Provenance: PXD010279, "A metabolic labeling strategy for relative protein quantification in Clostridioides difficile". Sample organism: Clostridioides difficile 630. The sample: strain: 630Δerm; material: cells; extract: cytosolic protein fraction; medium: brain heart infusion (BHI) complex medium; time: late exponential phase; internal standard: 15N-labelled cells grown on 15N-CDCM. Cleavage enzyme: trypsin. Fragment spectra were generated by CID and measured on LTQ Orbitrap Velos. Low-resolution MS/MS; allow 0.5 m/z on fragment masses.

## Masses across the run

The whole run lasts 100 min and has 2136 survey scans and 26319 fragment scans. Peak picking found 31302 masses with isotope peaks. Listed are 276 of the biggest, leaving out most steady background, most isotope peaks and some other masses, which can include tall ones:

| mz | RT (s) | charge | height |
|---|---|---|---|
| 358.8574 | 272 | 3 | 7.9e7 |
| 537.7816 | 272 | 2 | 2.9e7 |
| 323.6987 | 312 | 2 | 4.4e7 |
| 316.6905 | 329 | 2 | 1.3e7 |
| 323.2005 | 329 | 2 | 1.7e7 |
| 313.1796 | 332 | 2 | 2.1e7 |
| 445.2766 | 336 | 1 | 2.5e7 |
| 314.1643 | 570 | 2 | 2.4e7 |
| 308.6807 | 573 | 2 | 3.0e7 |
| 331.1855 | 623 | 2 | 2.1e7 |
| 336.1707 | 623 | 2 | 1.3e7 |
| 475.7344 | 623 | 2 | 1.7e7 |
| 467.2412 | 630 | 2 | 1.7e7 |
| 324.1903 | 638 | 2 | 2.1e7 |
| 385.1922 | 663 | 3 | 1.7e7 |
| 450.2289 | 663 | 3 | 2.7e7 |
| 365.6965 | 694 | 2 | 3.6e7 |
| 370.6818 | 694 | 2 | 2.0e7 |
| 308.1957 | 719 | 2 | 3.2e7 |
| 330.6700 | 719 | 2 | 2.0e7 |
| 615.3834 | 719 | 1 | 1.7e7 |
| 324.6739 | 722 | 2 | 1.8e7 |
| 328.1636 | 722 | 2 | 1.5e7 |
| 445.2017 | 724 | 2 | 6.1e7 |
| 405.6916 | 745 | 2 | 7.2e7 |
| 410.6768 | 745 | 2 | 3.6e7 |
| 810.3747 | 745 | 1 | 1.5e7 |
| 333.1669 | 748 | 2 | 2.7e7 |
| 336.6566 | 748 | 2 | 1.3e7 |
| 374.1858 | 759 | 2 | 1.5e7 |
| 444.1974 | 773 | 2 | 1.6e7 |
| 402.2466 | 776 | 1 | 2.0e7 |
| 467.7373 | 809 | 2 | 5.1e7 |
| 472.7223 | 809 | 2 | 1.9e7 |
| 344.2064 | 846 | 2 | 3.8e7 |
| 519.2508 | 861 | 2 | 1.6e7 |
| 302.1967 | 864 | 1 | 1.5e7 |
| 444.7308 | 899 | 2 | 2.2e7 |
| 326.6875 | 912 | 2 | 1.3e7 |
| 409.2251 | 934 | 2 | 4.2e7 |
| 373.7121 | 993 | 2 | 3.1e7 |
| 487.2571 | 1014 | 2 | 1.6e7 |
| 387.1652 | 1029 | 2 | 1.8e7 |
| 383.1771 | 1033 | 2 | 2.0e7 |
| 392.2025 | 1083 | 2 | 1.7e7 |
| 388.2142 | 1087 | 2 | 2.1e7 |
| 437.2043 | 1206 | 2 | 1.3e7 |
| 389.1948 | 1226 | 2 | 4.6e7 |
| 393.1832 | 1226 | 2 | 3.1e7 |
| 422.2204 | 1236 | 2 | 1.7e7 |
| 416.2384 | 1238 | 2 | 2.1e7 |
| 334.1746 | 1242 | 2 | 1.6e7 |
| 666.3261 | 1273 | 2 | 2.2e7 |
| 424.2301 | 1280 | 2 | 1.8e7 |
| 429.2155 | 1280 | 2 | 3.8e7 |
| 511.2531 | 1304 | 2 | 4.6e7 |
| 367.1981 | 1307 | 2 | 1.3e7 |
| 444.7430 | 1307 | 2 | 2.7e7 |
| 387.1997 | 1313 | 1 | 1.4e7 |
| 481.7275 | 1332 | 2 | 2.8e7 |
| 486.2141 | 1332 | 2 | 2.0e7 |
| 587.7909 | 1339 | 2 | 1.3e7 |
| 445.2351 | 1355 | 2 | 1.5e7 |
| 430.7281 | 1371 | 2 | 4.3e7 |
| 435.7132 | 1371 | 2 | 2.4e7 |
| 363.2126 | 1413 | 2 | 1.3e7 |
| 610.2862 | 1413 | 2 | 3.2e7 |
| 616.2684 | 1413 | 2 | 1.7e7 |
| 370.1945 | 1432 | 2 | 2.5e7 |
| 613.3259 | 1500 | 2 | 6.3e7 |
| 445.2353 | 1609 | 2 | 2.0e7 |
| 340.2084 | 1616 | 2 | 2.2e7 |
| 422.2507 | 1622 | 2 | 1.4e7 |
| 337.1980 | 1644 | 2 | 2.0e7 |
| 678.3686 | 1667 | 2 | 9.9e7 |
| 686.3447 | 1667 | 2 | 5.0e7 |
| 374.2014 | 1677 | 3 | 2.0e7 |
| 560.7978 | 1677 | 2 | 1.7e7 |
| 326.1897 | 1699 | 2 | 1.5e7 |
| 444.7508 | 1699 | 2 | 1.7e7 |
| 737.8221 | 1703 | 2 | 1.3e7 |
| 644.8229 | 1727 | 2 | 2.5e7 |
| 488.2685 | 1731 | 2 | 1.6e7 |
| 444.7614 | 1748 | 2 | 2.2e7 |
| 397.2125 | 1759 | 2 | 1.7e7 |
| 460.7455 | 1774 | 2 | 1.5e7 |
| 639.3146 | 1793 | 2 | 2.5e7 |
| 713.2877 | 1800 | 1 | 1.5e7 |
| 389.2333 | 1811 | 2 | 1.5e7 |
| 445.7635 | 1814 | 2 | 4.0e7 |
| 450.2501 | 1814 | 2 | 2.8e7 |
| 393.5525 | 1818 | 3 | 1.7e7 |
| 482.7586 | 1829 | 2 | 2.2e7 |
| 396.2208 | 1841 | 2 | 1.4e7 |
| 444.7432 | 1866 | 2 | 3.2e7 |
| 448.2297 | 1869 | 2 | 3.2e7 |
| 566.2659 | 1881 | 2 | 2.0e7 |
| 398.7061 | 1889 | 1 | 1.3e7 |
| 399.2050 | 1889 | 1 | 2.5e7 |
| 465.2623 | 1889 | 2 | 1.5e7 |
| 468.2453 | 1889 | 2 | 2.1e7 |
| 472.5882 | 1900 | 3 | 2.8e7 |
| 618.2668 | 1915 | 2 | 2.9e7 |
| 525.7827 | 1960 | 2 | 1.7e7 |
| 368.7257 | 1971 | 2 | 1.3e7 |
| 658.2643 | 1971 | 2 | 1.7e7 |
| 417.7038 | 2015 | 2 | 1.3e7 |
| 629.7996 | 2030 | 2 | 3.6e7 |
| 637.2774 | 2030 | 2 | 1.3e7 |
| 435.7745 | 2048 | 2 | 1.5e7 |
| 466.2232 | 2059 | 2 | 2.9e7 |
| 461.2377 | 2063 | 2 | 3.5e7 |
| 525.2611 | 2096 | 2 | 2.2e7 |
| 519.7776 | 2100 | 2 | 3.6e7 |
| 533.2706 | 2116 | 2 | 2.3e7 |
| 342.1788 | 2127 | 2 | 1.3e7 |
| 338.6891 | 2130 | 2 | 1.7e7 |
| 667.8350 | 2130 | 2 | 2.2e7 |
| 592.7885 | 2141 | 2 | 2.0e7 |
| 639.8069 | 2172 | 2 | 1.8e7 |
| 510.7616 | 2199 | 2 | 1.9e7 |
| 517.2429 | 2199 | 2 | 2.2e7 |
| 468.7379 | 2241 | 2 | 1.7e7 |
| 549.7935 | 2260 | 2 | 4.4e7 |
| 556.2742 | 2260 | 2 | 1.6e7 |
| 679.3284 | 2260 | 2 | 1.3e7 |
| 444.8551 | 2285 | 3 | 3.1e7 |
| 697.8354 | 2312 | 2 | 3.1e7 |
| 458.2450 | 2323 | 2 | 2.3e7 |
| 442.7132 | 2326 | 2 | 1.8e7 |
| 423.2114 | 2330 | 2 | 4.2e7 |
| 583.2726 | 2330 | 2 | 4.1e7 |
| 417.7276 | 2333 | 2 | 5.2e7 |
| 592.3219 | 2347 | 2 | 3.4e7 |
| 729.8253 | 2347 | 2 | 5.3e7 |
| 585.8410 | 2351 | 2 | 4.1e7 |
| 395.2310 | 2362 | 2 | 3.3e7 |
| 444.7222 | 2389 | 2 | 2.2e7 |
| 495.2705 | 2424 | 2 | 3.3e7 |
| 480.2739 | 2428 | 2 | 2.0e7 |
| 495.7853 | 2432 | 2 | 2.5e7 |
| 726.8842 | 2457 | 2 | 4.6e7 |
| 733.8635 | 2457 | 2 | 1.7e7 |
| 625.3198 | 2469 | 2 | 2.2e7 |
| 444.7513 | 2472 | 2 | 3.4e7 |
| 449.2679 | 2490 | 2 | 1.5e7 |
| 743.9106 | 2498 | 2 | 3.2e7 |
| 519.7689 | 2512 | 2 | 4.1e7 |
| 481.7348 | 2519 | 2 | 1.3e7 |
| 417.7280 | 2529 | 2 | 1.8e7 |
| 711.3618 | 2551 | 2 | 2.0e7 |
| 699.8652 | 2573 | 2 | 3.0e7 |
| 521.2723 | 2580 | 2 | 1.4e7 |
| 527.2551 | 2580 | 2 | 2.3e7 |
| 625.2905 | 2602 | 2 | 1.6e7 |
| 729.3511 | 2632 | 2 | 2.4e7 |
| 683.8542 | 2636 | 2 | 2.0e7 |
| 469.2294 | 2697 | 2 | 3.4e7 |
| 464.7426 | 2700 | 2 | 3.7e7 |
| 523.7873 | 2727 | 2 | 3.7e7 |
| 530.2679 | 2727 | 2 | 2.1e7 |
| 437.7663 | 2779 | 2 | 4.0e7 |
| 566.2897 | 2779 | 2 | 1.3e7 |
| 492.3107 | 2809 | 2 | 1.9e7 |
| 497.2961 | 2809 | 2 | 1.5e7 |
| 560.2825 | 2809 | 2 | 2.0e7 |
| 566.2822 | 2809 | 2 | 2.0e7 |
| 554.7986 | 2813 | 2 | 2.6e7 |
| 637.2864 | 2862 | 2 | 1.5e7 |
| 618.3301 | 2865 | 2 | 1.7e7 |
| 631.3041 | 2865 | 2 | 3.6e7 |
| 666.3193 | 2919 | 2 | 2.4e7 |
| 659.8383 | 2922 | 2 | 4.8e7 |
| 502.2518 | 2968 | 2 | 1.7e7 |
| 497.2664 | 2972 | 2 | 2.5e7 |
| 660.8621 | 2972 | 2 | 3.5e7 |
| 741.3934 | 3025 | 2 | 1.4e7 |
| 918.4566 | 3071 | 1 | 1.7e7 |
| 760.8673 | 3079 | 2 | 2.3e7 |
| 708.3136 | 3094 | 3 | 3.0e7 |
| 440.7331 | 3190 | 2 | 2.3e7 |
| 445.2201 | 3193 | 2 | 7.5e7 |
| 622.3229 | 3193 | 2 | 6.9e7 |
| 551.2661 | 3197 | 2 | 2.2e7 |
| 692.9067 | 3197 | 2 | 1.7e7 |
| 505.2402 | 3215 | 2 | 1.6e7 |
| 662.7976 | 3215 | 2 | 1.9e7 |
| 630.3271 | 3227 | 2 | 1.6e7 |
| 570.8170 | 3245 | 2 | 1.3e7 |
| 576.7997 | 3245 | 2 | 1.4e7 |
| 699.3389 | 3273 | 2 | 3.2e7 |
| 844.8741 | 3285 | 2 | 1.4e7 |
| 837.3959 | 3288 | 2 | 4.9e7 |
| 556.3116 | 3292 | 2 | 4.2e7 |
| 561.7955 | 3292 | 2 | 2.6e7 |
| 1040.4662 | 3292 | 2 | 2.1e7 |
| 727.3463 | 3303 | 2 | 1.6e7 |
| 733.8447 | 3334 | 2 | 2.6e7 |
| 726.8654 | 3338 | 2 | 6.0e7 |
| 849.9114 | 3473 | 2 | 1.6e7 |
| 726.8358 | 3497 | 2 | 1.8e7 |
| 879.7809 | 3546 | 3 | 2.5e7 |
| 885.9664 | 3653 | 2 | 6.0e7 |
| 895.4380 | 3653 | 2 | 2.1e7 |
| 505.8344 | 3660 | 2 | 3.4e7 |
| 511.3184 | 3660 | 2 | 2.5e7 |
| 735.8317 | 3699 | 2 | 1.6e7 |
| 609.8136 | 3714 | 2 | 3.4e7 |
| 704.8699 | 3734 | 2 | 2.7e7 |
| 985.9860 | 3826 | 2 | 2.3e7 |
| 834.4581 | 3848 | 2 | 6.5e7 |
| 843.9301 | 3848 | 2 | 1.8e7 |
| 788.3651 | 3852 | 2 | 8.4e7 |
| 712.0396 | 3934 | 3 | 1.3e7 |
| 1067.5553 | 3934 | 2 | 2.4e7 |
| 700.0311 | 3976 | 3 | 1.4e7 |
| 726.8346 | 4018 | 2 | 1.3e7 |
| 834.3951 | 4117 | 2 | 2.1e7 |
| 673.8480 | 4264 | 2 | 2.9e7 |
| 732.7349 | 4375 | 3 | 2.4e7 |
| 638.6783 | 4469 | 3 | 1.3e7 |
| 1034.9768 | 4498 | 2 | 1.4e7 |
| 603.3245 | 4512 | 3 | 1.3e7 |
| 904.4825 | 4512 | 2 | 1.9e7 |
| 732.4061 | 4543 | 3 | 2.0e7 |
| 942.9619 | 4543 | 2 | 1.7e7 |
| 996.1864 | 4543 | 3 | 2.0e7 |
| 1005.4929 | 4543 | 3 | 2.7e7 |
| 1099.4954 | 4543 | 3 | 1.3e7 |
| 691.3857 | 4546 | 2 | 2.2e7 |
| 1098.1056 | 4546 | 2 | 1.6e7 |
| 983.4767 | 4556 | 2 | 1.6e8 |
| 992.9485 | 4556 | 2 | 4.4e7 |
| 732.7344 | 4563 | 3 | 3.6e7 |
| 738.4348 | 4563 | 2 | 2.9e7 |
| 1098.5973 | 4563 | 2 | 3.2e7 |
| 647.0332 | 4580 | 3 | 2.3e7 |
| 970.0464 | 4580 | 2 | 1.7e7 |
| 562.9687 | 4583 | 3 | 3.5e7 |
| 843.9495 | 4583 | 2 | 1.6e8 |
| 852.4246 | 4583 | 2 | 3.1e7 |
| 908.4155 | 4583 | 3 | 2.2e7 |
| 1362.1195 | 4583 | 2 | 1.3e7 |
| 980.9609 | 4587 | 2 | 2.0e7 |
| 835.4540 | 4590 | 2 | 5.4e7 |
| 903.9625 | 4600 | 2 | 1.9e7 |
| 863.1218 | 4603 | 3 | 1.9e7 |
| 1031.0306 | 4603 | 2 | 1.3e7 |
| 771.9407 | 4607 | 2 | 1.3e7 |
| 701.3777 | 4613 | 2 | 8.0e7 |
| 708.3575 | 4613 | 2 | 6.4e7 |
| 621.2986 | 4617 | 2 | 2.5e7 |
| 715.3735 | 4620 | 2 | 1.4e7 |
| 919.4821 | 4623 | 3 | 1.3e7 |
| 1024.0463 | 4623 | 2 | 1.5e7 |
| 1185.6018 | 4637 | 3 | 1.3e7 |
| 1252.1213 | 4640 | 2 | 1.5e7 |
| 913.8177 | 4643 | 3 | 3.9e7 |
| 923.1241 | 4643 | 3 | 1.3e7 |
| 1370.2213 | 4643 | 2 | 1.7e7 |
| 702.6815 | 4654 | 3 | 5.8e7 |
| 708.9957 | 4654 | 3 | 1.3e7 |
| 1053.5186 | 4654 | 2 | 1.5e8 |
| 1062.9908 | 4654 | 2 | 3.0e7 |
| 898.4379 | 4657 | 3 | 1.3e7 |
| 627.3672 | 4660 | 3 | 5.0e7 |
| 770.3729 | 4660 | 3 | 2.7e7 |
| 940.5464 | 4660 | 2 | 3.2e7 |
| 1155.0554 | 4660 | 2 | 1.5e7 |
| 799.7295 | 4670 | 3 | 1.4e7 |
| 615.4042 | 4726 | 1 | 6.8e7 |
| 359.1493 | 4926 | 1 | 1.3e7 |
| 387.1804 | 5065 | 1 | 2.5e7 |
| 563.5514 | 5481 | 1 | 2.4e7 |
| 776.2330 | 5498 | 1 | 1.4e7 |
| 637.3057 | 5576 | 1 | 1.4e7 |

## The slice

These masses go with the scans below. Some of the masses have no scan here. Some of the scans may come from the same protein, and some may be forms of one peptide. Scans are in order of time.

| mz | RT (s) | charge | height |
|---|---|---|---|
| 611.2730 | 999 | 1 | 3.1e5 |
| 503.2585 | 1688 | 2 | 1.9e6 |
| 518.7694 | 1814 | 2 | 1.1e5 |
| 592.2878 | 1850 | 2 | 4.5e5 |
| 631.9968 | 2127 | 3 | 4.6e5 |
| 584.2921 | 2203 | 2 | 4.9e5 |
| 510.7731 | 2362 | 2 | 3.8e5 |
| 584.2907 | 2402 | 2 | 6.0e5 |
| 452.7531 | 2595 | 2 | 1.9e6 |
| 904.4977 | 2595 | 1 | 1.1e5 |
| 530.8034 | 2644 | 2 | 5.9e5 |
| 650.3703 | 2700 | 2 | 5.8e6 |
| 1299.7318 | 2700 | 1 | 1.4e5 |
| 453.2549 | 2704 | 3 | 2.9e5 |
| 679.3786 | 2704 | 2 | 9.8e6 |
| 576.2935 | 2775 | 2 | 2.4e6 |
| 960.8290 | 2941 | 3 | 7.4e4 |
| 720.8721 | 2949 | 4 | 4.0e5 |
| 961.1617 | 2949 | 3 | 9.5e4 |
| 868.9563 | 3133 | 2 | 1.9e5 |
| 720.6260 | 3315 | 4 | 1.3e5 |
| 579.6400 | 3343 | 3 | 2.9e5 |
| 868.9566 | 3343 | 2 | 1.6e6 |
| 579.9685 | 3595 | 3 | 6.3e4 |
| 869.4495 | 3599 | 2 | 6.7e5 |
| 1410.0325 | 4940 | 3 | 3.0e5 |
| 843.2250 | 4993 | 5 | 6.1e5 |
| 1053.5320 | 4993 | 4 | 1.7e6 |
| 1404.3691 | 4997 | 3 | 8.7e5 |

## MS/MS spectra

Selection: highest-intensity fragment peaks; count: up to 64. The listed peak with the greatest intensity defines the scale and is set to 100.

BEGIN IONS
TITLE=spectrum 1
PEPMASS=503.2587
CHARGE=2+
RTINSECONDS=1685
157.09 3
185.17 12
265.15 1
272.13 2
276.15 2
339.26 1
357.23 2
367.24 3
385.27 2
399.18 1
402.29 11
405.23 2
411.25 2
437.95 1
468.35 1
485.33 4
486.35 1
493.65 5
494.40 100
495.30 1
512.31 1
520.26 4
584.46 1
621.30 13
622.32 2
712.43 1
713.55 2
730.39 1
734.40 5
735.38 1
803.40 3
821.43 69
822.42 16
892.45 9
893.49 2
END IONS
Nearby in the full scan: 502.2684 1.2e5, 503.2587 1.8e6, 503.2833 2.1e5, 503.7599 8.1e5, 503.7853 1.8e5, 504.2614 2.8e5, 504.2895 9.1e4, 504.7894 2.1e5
Proposed sequence: IASLTDEEK - very high
Protein: L-threonine dehydratase catabolic TdcB (tdcB, Q182J9)
Annotation:
mz,ion
276.15,y2
405.23,y3
520.26,y4
621.30,y5
734.40,y6
821.43,y7
411.25,y7^2
892.45,y8
185.17,b2
272.13,b3
385.27,b4
730.39,b7
803.40,y7-H2O
402.29,y7-H2O^2
367.24,b4-H2O
468.35,b5-H2O
712.43,b7-H2O
157.09,a2
494.40,prec-H2O^2
622.32,y5 13C
735.38,y6 13C
822.42,y7 13C
893.49,y8 13C

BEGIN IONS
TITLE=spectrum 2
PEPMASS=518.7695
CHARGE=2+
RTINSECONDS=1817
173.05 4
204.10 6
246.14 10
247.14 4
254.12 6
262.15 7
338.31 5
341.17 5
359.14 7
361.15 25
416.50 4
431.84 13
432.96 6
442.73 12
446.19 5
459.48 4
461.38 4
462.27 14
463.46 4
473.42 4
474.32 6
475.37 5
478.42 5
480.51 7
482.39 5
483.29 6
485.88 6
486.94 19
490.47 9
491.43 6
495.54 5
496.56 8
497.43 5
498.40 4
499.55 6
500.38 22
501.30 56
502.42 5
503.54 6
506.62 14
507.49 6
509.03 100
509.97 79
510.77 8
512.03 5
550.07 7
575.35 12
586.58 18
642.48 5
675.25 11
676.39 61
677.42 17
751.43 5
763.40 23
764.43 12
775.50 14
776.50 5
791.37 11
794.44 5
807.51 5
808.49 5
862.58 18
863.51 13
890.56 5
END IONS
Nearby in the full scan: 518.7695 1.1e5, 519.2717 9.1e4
Proposed sequence: M[Oxidation]NVTLTDVK - very high
Protein: L-threonine dehydratase catabolic TdcB (tdcB, Q182J9)
Annotation:
mz,ion
246.14,y2
462.27,y4
575.35,y5
676.39,y6
775.50,y7
262.15,b2
791.37,b7
890.56,b8
763.40,a7
361.15,b3 or y3
463.46,y4 13C
677.42,y6 13C
776.50,y7 13C

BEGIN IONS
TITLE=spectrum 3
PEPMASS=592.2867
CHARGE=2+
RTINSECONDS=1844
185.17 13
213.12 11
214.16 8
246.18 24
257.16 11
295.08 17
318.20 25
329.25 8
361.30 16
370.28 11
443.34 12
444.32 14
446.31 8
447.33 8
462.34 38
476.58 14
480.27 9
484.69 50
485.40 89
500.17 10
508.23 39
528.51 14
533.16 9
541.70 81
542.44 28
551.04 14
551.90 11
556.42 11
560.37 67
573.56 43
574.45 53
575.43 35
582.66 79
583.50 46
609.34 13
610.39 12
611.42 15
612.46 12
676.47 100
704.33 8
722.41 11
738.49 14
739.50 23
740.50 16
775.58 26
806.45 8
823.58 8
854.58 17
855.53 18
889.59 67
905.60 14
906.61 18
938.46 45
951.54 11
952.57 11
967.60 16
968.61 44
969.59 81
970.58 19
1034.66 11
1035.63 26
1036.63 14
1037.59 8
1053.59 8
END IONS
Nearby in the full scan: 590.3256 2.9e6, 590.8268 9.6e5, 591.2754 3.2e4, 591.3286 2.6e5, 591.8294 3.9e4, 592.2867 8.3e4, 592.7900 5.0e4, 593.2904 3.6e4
Relative to scan 2, this peptide measures about 147.03 Da heavier. The peaks in common include that scan's y2, y4, y5, y6 and y7. Shifted by that mass: scan 2's b7 to 938.46 (b8 here).
Proposed sequence: M[Oxidation]M[Oxidation]NVTLTDVK - very high
Protein: L-threonine dehydratase catabolic TdcB (tdcB, Q182J9)
Annotation:
mz,ion
246.18,y2
361.30,y3
462.34,y4
575.43,y5
676.47,y6
775.58,y7
889.59,y8
1036.63,y9
295.08,b2
508.23,b4
609.34,b5
722.41,b6
823.58,b7
938.46,b8
444.32,y4-H2O
704.33,b6-H2O
806.45,b7-NH3
480.27,a4

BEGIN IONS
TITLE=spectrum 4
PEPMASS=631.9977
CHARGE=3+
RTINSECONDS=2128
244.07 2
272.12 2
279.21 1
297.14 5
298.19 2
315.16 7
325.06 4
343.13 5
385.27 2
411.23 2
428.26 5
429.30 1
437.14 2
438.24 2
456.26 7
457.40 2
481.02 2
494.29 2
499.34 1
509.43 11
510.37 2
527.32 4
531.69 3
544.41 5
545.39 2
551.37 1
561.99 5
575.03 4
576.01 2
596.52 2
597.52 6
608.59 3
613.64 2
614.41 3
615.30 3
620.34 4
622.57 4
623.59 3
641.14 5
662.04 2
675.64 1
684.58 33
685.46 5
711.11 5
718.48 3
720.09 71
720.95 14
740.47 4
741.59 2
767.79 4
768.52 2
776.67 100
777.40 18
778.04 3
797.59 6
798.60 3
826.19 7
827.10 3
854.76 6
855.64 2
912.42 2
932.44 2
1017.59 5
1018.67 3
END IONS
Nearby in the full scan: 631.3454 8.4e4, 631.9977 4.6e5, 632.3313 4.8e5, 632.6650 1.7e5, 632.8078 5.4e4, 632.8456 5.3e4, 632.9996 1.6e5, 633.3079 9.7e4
Proposed sequence: AN[Deamidated]GVIASSAGNHAQGVALGAK - high
Protein: L-threonine dehydratase catabolic TdcB (tdcB, Q182J9)
Annotation:
mz,ion
615.30,y7
561.99,y12^2
684.58,y15^2
720.09,y16^2
776.67,y17^2
826.19,y18^2
244.07,b3
343.13,b4
456.26,b5
527.32,b6
614.41,b7
718.48,b16^2
438.24,b5-H2O
509.43,b6-H2O
457.40,b5 13C
510.37,b6-H2O 13C

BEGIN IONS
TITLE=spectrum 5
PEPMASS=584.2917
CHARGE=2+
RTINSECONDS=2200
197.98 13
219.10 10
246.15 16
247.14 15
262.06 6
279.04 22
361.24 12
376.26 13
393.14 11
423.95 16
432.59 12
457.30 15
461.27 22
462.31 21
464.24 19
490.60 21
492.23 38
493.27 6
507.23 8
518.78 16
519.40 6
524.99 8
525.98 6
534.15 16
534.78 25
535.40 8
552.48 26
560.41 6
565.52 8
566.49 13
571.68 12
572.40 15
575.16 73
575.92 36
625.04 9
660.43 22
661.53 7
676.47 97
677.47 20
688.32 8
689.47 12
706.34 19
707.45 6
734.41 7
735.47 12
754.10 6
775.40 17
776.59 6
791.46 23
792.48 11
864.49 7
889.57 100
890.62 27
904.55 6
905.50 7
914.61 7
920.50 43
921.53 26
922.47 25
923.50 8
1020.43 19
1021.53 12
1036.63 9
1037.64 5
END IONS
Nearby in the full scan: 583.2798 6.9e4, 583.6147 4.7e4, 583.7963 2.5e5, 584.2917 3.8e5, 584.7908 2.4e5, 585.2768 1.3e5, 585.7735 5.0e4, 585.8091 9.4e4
Relative to scan 3, this peptide measures about 15.99 Da lighter. The peaks in common include scan 3's y2, y3, y4, y6, y7, y8 and y9. Moved by the same mass: scan 3's b2 to 279.04, b4 to 492.23, b6 to 706.34.
Proposed sequence: MM[Oxidation]NVTLTDVK - high; else M[Oxidation]MNVTLTDVK - very low
Same sequence; the site is what is uncertain.
Protein: L-threonine dehydratase catabolic TdcB (tdcB, Q182J9)
Annotation, taking the likeliest candidate:
mz,ion
246.15,y2
361.24,y3
462.31,y4
676.47,y6
775.40,y7
889.57,y8
1036.63,y9
518.78,y9^2
279.04,b2
393.14,b3
492.23,b4
706.34,b6
262.06,b2-NH3
688.32,b6-H2O
904.55,b8-H2O
905.50,b8-NH3
464.24,a4
575.16,prec-H2O^2
493.27,b4 13C
677.47,y6 13C
707.45,b6 13C
776.59,y7 13C
890.62,y8 13C
1037.64,y9 13C

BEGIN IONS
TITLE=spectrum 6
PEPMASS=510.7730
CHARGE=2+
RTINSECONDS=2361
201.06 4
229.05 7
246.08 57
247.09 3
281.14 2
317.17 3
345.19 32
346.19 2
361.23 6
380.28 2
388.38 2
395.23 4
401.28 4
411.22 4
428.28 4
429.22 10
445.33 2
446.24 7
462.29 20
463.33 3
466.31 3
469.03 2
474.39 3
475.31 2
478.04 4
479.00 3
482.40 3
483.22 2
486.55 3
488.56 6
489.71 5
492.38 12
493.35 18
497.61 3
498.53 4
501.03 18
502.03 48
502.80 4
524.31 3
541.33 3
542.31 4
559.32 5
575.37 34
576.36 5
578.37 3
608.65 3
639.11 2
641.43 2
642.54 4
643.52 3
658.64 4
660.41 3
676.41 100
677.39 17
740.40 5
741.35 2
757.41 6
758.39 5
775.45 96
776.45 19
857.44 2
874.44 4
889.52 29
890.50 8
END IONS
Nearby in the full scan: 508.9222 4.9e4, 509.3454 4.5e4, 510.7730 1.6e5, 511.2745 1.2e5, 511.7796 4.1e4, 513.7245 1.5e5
Compared with scan 2, this peptide measures about 15.99 Da lighter. The peaks in common include that scan's y4, y5, y6 and y7. Shifted by that mass: scan 2's b2 to 246.08, b8 to 874.44.
Proposed sequence: MNVTLTDVK - very high
Protein: L-threonine dehydratase catabolic TdcB (tdcB, Q182J9)
Annotation:
mz,ion
361.23,y3
462.29,y4
575.37,y5
676.41,y6
775.45,y7
889.52,y8
246.08,b2
345.19,b3
446.24,b4
559.32,b5
660.41,b6
874.44,b8
229.05,b2-NH3
428.28,b4-H2O
429.22,b4-NH3
541.33,b5-H2O
542.31,b5-NH3
857.44,b8-NH3
317.17,a3
502.03,prec-H2O^2
463.33,y4 13C
576.36,y5 13C
677.39,y6 13C
776.45,y7 13C
890.50,y8 13C

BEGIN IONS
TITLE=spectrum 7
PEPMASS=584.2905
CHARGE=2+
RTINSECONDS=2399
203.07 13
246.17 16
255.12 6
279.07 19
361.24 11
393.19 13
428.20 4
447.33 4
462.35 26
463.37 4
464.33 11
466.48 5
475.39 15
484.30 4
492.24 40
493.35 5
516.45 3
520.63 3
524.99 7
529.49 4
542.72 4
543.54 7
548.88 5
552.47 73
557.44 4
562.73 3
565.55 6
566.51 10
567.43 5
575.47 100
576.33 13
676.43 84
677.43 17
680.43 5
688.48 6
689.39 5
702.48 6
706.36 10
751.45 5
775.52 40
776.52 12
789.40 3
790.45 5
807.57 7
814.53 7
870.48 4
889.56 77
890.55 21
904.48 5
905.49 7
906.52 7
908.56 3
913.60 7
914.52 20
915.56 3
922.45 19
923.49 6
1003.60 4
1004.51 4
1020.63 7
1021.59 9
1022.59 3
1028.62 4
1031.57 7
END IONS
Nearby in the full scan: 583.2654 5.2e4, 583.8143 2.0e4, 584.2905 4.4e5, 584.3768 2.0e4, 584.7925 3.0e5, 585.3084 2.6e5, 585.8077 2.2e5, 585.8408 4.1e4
Same precursor as scan 5, but 3 min later. A modification may sit on another residue here, which would move the fragments between the two sites. Shared peaks include that scan's b4, b6, y2, y3, y4, y6, y7 and y8.
Proposed sequence: M[Oxidation]MNVTLTDVK - high; else MM[Oxidation]NVTLTDVK - very low
Same sequence; the site is what is uncertain.
Protein: L-threonine dehydratase catabolic TdcB (tdcB, Q182J9)
Annotation, taking the likeliest candidate:
mz,ion
246.17,y2
361.24,y3
462.35,y4
676.43,y6
775.52,y7
889.56,y8
1020.63,y9
279.07,b2
393.19,b3
492.24,b4
706.36,b6
922.45,b8
1021.59,b9
557.44,y5-H2O
789.40,b7-H2O
790.45,b7-NH3
904.48,b8-H2O
905.49,b8-NH3
1004.51,b9-NH3
464.33,a4
463.37,y4 13C
493.35,b4 13C
677.43,y6 13C
776.52,y7 13C
890.55,y8 13C
923.49,b8 13C
1022.59,b9 13C

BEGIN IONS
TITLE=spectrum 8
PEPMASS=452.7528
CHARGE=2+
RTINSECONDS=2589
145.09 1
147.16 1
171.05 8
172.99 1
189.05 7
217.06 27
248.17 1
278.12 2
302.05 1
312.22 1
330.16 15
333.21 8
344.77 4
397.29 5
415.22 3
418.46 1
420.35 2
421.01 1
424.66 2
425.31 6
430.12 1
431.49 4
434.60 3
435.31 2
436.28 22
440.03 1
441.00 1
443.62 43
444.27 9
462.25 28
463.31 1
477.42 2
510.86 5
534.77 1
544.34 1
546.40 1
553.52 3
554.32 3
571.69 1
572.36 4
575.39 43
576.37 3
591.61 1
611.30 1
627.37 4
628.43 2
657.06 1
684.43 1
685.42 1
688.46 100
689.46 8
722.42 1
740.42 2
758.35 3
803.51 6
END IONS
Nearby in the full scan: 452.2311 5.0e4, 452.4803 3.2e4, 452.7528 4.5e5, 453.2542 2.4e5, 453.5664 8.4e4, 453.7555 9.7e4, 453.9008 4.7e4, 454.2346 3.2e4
Proposed sequence: TDLLESVK - very high
Protein: L-threonine dehydratase catabolic TdcB (tdcB, Q182J9)
Annotation:
mz,ion
333.21,y3
462.25,y4
575.39,y5
688.46,y6
344.77,y6^2
803.51,y7
217.06,b2
330.16,b3
572.36,b5
758.35,b7
425.31,b4-H2O
189.05,a2
415.22,a4
443.62,prec-H2O^2
463.31,y4 13C
576.37,y5 13C
689.46,y6 13C

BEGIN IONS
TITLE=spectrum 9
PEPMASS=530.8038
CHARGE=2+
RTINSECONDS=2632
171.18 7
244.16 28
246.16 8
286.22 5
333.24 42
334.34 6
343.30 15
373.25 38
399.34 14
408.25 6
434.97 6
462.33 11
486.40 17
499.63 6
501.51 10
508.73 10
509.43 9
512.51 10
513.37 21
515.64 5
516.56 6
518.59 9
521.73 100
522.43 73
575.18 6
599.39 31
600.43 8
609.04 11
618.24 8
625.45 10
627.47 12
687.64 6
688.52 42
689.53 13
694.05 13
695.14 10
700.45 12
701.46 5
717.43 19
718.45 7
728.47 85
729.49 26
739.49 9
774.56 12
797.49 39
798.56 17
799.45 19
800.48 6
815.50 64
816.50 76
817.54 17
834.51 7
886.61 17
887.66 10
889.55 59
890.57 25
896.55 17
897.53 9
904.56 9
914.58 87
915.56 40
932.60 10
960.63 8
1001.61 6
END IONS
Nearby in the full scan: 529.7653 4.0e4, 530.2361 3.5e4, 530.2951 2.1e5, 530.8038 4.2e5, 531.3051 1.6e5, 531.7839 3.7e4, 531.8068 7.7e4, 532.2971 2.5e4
Compared with scan 8, this peptide measures about 156.10 Da heavier. Shared peaks include that scan's y3, y4 and y6. Moved by the same mass: scan 8's b2 to 373.25 (b3 here), b3 to 486.40 (b4 here), b5 to 728.47 (b6 here), b7 to 914.58 (b8 here).
Proposed sequence: RTDLLESVK - very high
Protein: L-threonine dehydratase catabolic TdcB (tdcB, Q182J9)
Annotation:
mz,ion
246.16,y2
333.24,y3
462.33,y4
688.52,y6
904.56,y8
373.25,b3
486.40,b4
599.39,b5
728.47,b6
815.50,b7
408.25,b7^2
914.58,b8
797.49,b7-H2O
896.55,b8-H2O
700.45,a6
886.61,a8 or y8-H2O
521.73,prec-H2O^2
600.43,b5 13C
689.53,y6 13C
729.49,b6 13C
798.56,b7-H2O 13C
915.56,b8 13C

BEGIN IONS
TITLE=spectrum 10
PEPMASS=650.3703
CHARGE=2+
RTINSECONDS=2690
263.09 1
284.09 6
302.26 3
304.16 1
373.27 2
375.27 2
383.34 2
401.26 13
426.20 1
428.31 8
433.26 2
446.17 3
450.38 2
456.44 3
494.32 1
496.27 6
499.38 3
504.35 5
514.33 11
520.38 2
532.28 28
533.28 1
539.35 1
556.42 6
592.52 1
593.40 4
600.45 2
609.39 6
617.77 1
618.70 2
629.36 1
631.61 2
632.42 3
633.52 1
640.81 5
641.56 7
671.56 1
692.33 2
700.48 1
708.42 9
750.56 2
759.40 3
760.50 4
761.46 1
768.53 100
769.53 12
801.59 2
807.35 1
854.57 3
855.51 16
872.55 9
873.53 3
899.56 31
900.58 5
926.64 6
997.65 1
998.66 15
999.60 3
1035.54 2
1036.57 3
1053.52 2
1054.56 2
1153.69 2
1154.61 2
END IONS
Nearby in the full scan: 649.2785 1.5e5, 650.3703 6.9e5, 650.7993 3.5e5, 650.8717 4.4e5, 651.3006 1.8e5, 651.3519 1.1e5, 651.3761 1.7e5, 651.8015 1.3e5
Proposed sequence: STIVMPATAPLAK - very high
Protein: L-threonine dehydratase catabolic TdcB (tdcB, Q182J9)
Annotation:
mz,ion
428.31,y4
499.38,y5
600.45,y6
768.53,y8
899.56,y9
998.66,y10
556.42,y11^2
302.26,b3
401.26,b4
532.28,b5
629.36,b6
801.59,b8
872.55,b9
1153.69,b12
284.09,b3-H2O
383.34,b4-H2O
514.33,b5-H2O
854.57,b9-H2O
855.51,b9-NH3
504.35,a5
641.56,prec-H2O^2
533.28,b5 13C
769.53,y8 13C
873.53,b9 13C
900.58,y9 13C
999.60,y10 13C

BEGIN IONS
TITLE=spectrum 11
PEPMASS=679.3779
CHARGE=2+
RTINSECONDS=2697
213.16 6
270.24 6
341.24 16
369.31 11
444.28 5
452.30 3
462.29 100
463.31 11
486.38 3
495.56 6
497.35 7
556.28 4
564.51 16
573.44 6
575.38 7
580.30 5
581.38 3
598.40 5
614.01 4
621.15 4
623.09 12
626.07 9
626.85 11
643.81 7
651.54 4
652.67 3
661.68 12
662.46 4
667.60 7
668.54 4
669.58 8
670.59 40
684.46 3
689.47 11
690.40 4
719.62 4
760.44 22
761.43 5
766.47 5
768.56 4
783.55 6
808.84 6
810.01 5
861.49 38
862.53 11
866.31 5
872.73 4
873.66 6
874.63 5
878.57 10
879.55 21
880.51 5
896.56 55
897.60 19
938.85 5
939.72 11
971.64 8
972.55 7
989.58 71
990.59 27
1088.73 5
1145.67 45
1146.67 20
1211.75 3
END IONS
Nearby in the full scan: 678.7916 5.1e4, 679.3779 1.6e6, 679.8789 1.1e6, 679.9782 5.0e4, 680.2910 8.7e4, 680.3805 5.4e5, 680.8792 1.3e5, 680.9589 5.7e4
Proposed sequence: IVGVQTANIPSMK - very high
Protein: L-threonine dehydratase catabolic TdcB (tdcB, Q182J9)
Annotation:
mz,ion
462.29,y4
575.38,y5
689.47,y6
760.44,y7
861.49,y8
989.58,y9
1088.73,y10
1145.67,y11
573.44,y11^2
623.09,y12^2
213.16,b2
270.24,b3
369.31,b4
497.35,b5
598.40,b6
669.58,b7
783.55,b8
896.56,b9
1211.75,b12
444.28,y4-H2O
971.64,y9-H2O
564.51,y11-H2O^2
651.54,b7-H2O
766.47,b8-NH3
878.57,b9-H2O
879.55,b9-NH3
341.24,a4
670.59,prec-H2O^2
463.31,y4 13C
690.40,y6 13C
761.43,y7 13C
862.53,y8 13C
880.51,b9-NH3 13C
897.60,b9 13C
990.59,y9 13C
1146.67,y11 13C

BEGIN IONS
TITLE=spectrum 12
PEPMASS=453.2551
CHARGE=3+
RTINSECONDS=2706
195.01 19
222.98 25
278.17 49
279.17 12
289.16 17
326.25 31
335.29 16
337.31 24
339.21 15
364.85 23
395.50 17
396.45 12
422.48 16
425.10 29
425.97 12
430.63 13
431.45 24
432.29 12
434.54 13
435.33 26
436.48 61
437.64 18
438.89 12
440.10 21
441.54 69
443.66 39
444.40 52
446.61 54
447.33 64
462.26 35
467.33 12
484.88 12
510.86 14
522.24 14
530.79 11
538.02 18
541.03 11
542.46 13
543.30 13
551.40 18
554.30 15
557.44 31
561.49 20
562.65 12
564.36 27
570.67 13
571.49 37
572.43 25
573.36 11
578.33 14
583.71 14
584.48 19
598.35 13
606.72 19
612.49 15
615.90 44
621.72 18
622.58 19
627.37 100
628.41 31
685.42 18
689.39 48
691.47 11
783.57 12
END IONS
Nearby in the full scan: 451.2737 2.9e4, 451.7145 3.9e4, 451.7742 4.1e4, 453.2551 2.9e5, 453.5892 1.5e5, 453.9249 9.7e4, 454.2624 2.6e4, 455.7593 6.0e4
Same neutral mass as scan 11, in a different charge state and at about the same time. Recurring here: scan 11's b6, b8, y4 and y6.
Proposed sequence: IVGVQTANIPSMK - very high
Protein: L-threonine dehydratase catabolic TdcB (tdcB, Q182J9)
Annotation:
mz,ion
278.17,y2
462.26,y4
689.39,y6
431.45,y8^2
598.35,b6
335.29,b7^2
783.57,b8
541.03,b11^2
326.25,b7-H2O^2
447.33,prec-H2O^3

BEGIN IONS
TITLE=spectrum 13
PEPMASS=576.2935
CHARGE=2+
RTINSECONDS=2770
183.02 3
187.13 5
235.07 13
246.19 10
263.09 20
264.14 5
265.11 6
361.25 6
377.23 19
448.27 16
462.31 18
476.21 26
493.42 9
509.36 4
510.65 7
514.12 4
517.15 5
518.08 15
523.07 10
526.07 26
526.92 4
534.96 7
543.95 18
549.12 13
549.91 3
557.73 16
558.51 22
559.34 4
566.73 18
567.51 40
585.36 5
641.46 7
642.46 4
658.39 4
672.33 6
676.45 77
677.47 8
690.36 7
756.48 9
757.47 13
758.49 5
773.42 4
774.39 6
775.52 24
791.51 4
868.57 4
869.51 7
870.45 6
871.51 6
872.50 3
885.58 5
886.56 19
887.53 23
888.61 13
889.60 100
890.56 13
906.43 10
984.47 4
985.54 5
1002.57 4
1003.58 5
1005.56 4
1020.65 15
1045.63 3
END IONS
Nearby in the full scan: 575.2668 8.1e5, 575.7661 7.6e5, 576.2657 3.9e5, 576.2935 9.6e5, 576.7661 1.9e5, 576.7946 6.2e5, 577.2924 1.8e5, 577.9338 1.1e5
Against scan 7, the neutral mass is about 15.99 Da lighter. The peaks in common include that scan's y2, y3, y4, y6, y7, y8 and y9. Shifted by that mass: that scan's b2 to 263.09, b3 to 377.23, b4 to 476.21, b6 to 690.36, b8 to 906.43.
Proposed sequence: MMNVTLTDVK - very high
Protein: L-threonine dehydratase catabolic TdcB (tdcB, Q182J9)
Annotation:
mz,ion
246.19,y2
361.25,y3
462.31,y4
676.45,y6
775.52,y7
889.60,y8
1020.65,y9
263.09,b2
377.23,b3
476.21,b4
690.36,b6
791.51,b7
906.43,b8
1005.56,b9
658.39,y6-H2O
757.47,y7-H2O
1002.57,y9-H2O
1003.58,y9-NH3
672.33,b6-H2O
773.42,b7-H2O
774.39,b7-NH3
235.07,a2
448.27,a4
567.51,prec-H2O^2
677.47,y6 13C
890.56,y8 13C

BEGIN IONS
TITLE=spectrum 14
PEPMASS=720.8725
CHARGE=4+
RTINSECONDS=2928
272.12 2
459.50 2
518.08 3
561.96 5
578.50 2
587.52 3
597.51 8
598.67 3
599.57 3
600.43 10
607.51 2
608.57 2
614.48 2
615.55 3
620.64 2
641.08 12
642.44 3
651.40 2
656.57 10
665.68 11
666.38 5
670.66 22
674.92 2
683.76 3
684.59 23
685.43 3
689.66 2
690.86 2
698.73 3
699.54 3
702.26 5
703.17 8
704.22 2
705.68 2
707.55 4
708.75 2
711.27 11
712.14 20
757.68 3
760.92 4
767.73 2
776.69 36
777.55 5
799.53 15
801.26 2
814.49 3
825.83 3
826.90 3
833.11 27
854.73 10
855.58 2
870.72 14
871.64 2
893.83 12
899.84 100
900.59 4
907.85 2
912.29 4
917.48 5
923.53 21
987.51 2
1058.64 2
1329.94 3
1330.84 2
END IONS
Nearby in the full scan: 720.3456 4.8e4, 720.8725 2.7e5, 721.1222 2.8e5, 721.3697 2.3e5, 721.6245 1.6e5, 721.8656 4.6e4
Compared with scan 4, this peptide measures about 986.49 Da heavier. Recurring here: that scan's y7, y12^2, y15^2 and y17^2.
Proposed sequence: IASLTDEEKAN[Deamidated]GVIASSAGNHAQGVALGAK - high
Protein: L-threonine dehydratase catabolic TdcB (tdcB, Q182J9)
Annotation:
mz,ion
615.55,y7
814.49,y9
561.96,y12^2
641.08,y14^2
684.59,y15^2
776.69,y17^2
854.73,y19^2
799.53,y25^3
833.11,y26^3
870.72,y27^3
923.53,y29^3
272.12,b3
987.51,b9
587.52,b11^2
665.68,b13^2
757.68,b15^2
656.57,b13-H2O^2
597.51,y13^2 or y7-H2O
711.27,y16-H2O^2 or y16-NH3^2
893.83,y28-H2O^3 or y28-NH3^3
899.84,y28^3 or b19-H2O^2

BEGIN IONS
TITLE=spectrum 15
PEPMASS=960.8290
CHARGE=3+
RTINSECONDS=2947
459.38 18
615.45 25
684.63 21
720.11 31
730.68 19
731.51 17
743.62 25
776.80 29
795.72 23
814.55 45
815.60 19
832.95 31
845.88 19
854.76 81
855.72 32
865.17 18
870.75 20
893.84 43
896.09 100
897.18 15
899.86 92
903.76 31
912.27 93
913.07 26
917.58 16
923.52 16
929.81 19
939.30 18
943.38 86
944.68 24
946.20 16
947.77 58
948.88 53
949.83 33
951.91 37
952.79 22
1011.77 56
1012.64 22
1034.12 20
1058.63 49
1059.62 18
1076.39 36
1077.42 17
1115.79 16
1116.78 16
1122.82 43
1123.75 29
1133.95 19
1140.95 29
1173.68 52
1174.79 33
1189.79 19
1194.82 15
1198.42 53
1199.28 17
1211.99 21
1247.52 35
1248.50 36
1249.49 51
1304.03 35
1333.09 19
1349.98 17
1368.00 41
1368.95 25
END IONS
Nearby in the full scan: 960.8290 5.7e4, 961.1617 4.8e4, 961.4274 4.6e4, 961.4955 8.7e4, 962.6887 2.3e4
The same neutral mass as scan 14, in a different charge state and at about the same time. The peaks in common include scan 14's y7, y9, y15^2, y17^2, y19^2, y26^3, y27^3 and y29^3.
Proposed sequence: IASLTDEEKAN[Deamidated]GVIASSAGNHAQGVALGAK - moderate; else IASLTDEEKANGVIASSAGN[Deamidated]HAQGVALGAK - very low
Same sequence; the site is what is uncertain.
Protein: L-threonine dehydratase catabolic TdcB (tdcB, Q182J9)
Annotation, taking the likeliest candidate:
mz,ion
459.38,y5
615.45,y7
743.62,y8
814.55,y9
951.91,y10
1122.82,y12
684.63,y15^2
720.11,y16^2
776.80,y17^2
854.76,y19^2
912.27,y20^2
947.77,y21^2
1011.77,y22^2
1076.39,y23^2
1140.95,y24^2
1198.42,y25^2
832.95,y26^3
870.75,y27^3
923.52,y29^3
730.68,b7
1058.63,b10
1173.68,b11
1034.12,b21^2
1133.95,b23^2
1211.99,b25^2
1247.52,b26^2
1304.03,b27^2
899.86,y28^3 or b19-H2O^2
1368.00,b29^2 or y15
815.60,y9 13C
952.79,y10 13C
1059.62,b10 13C
1123.75,y12 13C
1174.79,b11 13C

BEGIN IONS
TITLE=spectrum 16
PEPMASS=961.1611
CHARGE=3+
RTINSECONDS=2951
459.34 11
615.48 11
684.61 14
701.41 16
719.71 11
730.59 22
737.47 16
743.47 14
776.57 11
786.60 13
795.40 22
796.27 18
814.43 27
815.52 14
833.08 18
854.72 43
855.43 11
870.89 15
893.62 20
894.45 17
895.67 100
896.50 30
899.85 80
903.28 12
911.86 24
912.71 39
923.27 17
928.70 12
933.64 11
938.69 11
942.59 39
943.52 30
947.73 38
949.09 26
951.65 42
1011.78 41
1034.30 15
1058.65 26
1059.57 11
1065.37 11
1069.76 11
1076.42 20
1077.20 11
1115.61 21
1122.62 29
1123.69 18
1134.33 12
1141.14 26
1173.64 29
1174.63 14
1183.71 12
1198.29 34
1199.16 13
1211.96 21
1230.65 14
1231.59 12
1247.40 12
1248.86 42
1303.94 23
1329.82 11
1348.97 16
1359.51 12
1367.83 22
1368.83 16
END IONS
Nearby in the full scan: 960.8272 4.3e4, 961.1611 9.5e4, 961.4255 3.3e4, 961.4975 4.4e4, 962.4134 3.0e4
Proposed sequence: IASLTDEEKAN[Deamidated]GVIASSAGNHAQGVALGAK as its M+1 isotope - high
Protein: L-threonine dehydratase catabolic TdcB (tdcB, Q182J9)
Annotation:
mz,ion
459.34,y5
615.48,y7
743.47,y8
951.65,y10
1122.62,y12
684.61,y15^2
776.57,y17^2
854.72,y19^2
947.73,y21^2
1011.78,y22^2
1076.42,y23^2
1198.29,y25^2
1248.86,y26^2
1348.97,y28^2
730.59,b7
1058.65,b10
1173.64,b11
1230.65,b12
1329.82,b13
1034.30,b21^2
1069.76,b22^2
1211.96,b25^2
1247.40,b26^2
1303.94,b27^2
933.64,y10-H2O
1367.83,y15 or b29^2
1059.57,b10 13C
1123.69,y12 13C
1174.63,b11 13C
1231.59,b12 13C

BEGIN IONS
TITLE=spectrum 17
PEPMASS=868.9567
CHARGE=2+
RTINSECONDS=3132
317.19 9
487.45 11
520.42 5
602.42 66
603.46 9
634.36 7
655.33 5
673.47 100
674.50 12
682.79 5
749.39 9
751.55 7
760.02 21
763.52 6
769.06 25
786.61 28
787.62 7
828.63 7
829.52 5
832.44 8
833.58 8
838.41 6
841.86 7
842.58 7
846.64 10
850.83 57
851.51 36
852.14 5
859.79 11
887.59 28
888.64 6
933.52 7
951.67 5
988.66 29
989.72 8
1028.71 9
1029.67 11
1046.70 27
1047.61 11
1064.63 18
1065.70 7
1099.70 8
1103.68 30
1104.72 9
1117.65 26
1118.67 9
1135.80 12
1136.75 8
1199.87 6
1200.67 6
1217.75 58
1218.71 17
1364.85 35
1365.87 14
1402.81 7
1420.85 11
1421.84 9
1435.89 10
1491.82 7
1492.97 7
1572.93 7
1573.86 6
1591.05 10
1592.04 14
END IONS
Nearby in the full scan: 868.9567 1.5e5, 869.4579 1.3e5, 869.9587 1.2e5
Proposed sequence: VTTAFNDTTIADGIAVK - very high
Protein: L-threonine dehydratase catabolic TdcB (tdcB, Q182J9)
Annotation:
mz,ion
317.19,y3
487.45,y5
602.42,y6
673.47,y7
786.61,y8
887.59,y9
988.66,y10
1103.68,y11
1217.75,y12
1364.85,y13
1435.89,y14
769.06,y15^2
520.42,b5
634.36,b6
749.39,b7
951.67,b9
1064.63,b10
1135.80,b11
1420.85,b14
1491.82,b15
1591.05,b16
1199.87,y12-H2O
1200.67,y12-NH3
760.02,y15-H2O^2
832.44,b8-H2O
933.52,b9-H2O
1046.70,b10-H2O
1117.65,b11-H2O
1402.81,b14-H2O
1572.93,b16-H2O
603.46,y6 13C
674.50,y7 13C
787.62,y8 13C
888.64,y9 13C
989.72,y10 13C
1065.70,b10 13C
1104.72,y11 13C
1136.75,b11 13C
1218.71,y12 13C
1365.87,y13 13C
1421.84,b14 13C
1492.97,b15 13C

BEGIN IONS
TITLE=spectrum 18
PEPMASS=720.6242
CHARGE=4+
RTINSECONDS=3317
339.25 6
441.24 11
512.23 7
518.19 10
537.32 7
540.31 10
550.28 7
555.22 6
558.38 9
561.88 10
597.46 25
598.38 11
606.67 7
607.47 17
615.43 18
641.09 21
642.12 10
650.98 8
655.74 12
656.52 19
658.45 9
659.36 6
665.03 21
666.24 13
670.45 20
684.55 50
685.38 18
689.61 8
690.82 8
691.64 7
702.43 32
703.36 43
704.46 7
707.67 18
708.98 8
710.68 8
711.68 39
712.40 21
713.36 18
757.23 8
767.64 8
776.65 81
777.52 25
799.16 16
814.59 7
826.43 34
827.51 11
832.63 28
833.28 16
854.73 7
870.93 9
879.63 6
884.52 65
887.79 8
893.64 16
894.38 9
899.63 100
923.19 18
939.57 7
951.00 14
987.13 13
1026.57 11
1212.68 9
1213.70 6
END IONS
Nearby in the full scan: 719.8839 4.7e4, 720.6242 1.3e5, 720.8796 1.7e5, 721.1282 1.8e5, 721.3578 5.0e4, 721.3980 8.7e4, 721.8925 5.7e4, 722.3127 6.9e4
Relative to scan 14, this peptide measures about 0.99 Da lighter. The peaks in common include that scan's y7, y9, y12^2, y14^2, y15^2, y17^2, y19^2 and y26^3.
Proposed sequence: IASLTDEEKANGVIASSAGNHAQGVALGAK - high
Protein: L-threonine dehydratase catabolic TdcB (tdcB, Q182J9)
Annotation:
mz,ion
558.38,y6
615.43,y7
814.59,y9
561.88,y12^2
641.09,y14^2
684.55,y15^2
776.65,y17^2
518.19,y17^3
826.43,y18^2
854.73,y19^2
832.63,y26^3
665.03,b13^2
757.23,b15^2
879.63,b18^2
441.24,y5-H2O
540.31,y6-H2O
767.64,y17-H2O^2
597.46,y13^2 or y7-H2O

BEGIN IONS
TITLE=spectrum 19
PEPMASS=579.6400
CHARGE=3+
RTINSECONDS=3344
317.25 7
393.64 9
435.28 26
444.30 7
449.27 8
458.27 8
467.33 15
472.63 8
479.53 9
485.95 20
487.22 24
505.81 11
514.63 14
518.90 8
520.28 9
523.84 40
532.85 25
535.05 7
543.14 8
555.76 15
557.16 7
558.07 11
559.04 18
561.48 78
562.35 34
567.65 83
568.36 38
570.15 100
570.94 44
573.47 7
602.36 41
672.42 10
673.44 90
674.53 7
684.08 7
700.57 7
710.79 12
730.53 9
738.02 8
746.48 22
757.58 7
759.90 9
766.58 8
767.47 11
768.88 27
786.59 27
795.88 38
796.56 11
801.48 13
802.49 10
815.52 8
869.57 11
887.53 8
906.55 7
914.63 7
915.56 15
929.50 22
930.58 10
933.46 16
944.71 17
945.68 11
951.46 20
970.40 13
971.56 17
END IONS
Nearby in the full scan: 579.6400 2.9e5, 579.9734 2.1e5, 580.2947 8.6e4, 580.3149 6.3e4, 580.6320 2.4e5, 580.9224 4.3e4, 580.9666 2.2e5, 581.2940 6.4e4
The same neutral mass as scan 17, in a different charge state, but 4 min later. Shared peaks include scan 17's b5, b9, y3, y5, y6, y7, y9 and y15^2.
Proposed sequence: VTTAFNDTTIADGIAVK - very high
Protein: L-threonine dehydratase catabolic TdcB (tdcB, Q182J9)
Annotation:
mz,ion
317.25,y3
487.22,y5
602.36,y6
673.44,y7
887.53,y9
444.30,y9^2
768.88,y15^2
520.28,b5
951.46,b9
532.85,b10^2
568.36,b11^2
710.79,b14^2
746.48,b15^2
795.88,b16^2
869.57,y9-H2O
971.56,y10-NH3
933.46,b9-H2O
467.33,b9-H2O^2
523.84,b10-H2O^2
674.53,y7 13C

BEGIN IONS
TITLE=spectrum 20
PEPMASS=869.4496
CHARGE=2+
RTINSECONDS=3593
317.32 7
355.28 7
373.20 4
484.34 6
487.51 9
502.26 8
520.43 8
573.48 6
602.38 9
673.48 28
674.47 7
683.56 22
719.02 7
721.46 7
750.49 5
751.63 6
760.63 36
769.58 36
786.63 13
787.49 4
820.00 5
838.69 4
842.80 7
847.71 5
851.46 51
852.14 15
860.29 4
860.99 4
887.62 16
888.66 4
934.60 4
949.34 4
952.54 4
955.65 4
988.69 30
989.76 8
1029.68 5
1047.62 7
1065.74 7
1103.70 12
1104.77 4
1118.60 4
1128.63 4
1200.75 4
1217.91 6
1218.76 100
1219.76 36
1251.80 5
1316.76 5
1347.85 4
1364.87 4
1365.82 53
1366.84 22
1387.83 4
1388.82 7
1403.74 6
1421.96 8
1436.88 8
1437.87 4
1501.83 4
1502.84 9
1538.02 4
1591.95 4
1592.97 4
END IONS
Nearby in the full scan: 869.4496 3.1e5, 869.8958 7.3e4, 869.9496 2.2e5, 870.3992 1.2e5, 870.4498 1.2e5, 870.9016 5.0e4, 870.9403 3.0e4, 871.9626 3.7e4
Against scan 17, the neutral mass is about 0.99 Da heavier. Shared peaks include that scan's y3, y5, y6, y7, y8, y9, y10 and y11.
Proposed sequence: VTTAFN[Deamidated]DTTIADGIAVK - very high
Protein: L-threonine dehydratase catabolic TdcB (tdcB, Q182J9)
Annotation:
mz,ion
317.32,y3
487.51,y5
602.38,y6
673.48,y7
786.63,y8
887.62,y9
988.69,y10
1103.70,y11
1218.76,y12
1365.82,y13
683.56,y13^2
1436.88,y14
719.02,y14^2
1538.02,y15
769.58,y15^2
820.00,y16^2
373.20,b4
520.43,b5
750.49,b7
851.46,b8
952.54,b9
1065.74,b10
1251.80,b12
1591.95,b16
1200.75,y12-H2O
1347.85,y13-H2O
760.63,y15-H2O^2
355.28,b4-H2O
934.60,b9-H2O
1047.62,b10-H2O
1118.60,b11-H2O
1403.74,b14-H2O
674.47,y7 13C
787.49,y8 13C
888.66,y9 13C
989.76,y10 13C
1104.77,y11 13C
1219.76,y12 13C
1366.84,y13 13C
1437.87,y14 13C
1592.97,b16 13C

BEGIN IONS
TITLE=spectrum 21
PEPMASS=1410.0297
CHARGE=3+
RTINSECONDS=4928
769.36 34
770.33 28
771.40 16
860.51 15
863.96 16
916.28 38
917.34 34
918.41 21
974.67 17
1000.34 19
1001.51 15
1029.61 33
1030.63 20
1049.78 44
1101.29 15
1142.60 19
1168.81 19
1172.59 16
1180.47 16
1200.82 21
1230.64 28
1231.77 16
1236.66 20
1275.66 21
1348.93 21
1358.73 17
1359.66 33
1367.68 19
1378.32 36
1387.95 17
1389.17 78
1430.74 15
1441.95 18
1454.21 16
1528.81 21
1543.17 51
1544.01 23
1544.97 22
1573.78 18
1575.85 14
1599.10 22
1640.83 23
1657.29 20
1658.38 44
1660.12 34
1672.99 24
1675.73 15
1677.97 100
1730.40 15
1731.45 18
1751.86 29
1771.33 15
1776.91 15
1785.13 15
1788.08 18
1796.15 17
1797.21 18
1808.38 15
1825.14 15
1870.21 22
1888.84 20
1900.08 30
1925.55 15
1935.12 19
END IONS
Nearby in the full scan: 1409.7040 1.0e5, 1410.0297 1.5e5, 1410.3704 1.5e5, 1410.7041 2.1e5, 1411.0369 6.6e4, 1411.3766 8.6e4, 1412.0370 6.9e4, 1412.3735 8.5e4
Proposed sequence: TPGDLTFEIIN[Deamidated]ELVDEIVVVEETEIAESILFMM[Oxidation]ESQK - moderate
Protein: L-threonine dehydratase catabolic TdcB (tdcB, Q182J9), if the peptide is right
Annotation:
mz,ion
769.36,y6
916.28,y7
1029.61,y8
1142.60,y9
1358.73,y11
974.67,b9
1788.08,b16
1049.78,b19^2
1657.29,b30^2
1730.40,b31^2
1796.15,b32^2
1640.83,b15-H2O
1030.63,y8 13C

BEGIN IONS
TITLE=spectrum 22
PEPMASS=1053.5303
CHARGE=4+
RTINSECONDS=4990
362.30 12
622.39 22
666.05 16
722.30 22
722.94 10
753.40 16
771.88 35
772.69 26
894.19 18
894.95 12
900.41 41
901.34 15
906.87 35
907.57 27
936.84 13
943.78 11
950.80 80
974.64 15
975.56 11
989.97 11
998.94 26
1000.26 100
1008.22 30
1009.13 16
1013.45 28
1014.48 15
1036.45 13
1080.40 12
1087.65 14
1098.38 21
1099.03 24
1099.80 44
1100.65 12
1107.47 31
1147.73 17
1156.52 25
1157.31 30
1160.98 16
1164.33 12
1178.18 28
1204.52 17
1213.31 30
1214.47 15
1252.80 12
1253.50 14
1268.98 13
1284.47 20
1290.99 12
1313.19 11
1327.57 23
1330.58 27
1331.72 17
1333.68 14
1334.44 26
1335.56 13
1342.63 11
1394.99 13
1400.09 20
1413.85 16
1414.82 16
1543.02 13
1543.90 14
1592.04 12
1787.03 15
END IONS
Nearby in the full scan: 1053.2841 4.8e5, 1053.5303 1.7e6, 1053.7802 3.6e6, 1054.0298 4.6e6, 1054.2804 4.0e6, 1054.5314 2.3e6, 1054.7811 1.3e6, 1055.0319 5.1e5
Proposed sequence: TPGDLTFEIINELVDEIVVVEETEIAESILFMMESQK - high
Protein: L-threonine dehydratase catabolic TdcB (tdcB, Q182J9)
Annotation:
mz,ion
362.30,y3
622.39,y5
753.40,y6
900.41,y7
1013.45,y8
1342.63,y11
1008.22,y17^2
1107.47,y19^2
1156.52,y20^2
1213.31,y21^2
1087.65,b10
1330.58,b12
771.88,b14^2
950.80,b17^2
1000.26,b18^2
1099.03,b20^2
1147.73,y20-H2O^2
901.34,y7 13C
1014.48,y8 13C
1331.72,b12 13C

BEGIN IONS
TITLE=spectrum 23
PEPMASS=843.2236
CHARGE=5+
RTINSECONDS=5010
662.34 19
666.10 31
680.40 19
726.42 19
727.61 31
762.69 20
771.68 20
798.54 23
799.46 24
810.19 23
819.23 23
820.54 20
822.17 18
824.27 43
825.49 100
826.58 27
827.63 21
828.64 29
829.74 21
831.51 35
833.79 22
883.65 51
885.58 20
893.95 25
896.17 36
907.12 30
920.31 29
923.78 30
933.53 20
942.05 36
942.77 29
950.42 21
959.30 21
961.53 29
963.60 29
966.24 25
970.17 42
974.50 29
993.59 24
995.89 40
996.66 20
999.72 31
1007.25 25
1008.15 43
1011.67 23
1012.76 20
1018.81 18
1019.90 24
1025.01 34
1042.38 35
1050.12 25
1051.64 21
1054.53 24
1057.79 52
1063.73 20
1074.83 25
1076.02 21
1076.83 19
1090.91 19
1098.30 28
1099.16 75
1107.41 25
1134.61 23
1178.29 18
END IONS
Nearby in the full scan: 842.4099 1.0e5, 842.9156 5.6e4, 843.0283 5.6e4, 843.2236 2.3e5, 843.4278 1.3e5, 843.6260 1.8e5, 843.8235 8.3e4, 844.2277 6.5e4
Proposed sequence: TPGDLTFEIINELVDEIVVVEETEIAESILFMMESQK as its M+1 isotope - low
Protein: L-threonine dehydratase catabolic TdcB (tdcB, Q182J9), if the peptide is right
Annotation:
mz,ion
1008.15,y17^2
1057.79,y18^2
974.50,b9
1099.16,b20^2

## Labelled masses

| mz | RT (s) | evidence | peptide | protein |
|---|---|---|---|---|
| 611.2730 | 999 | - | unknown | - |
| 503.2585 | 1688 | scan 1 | IASLTDEEK | tdcB |
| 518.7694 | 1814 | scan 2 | M[Oxidation]NVTLTDVK | tdcB |
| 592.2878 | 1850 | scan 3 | M[Oxidation]M[Oxidation]NVTLTDVK | tdcB |
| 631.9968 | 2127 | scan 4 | AN[Deamidated]GVIASSAGNHAQGVALGAK | tdcB |
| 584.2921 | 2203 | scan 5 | MM[Oxidation]NVTLTDVK (site uncertain) | tdcB |
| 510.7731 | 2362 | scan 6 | MNVTLTDVK | tdcB |
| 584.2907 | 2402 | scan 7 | M[Oxidation]MNVTLTDVK (site uncertain) | tdcB |
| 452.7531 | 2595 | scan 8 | TDLLESVK | tdcB |
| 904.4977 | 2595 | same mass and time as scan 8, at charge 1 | TDLLESVK | tdcB |
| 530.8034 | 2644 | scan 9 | RTDLLESVK | tdcB |
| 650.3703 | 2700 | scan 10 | STIVMPATAPLAK | tdcB |
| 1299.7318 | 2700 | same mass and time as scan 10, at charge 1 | STIVMPATAPLAK | tdcB |
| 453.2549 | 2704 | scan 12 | IVGVQTANIPSMK | tdcB |
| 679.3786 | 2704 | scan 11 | IVGVQTANIPSMK | tdcB |
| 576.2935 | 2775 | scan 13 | MMNVTLTDVK | tdcB |
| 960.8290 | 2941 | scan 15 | IASLTDEEKAN[Deamidated]GVIASSAGNHAQGVALGAK (site uncertain) | tdcB |
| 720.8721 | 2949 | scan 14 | IASLTDEEKAN[Deamidated]GVIASSAGNHAQGVALGAK | tdcB |
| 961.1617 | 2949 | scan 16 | IASLTDEEKAN[Deamidated]GVIASSAGNHAQGVALGAK as its M+1 isotope | tdcB |
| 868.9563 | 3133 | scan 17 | VTTAFNDTTIADGIAVK | tdcB |
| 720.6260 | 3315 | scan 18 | IASLTDEEKANGVIASSAGNHAQGVALGAK | tdcB |
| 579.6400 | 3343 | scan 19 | VTTAFNDTTIADGIAVK | tdcB |
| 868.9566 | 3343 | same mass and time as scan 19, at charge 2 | VTTAFNDTTIADGIAVK | tdcB |
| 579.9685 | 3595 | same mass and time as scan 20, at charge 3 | VTTAFN[Deamidated]DTTIADGIAVK | tdcB |
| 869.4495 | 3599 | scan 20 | VTTAFN[Deamidated]DTTIADGIAVK | tdcB |
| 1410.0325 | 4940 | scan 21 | TPGDLTFEIIN[Deamidated]ELVDEIVVVEETEIAESILFMM[Oxidation]ESQK (uncertain) | tdcB, if the peptide is right |
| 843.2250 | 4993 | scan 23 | TPGDLTFEIINELVDEIVVVEETEIAESILFMMESQK as its M+1 isotope (uncertain) | tdcB, if the peptide is right |
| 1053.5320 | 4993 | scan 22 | TPGDLTFEIINELVDEIVVVEETEIAESILFMMESQK | tdcB |
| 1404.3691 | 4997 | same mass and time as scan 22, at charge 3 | TPGDLTFEIINELVDEIVVVEETEIAESILFMMESQK | tdcB |

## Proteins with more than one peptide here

- Scans 1, 2, 3, 4, 5, 6, 7, 8, 9, 10, 11, 12, 13, 14, 15, 16, 17, 18, 19, 20 and 22: 11 peptides of L-threonine dehydratase catabolic TdcB (tdcB, Q182J9). These scans cover residues 1-10, 22-30, 61-90, 96-108, 201-213 and 221-274 of its 405 residues. Scans 21 and 23 may belong here too.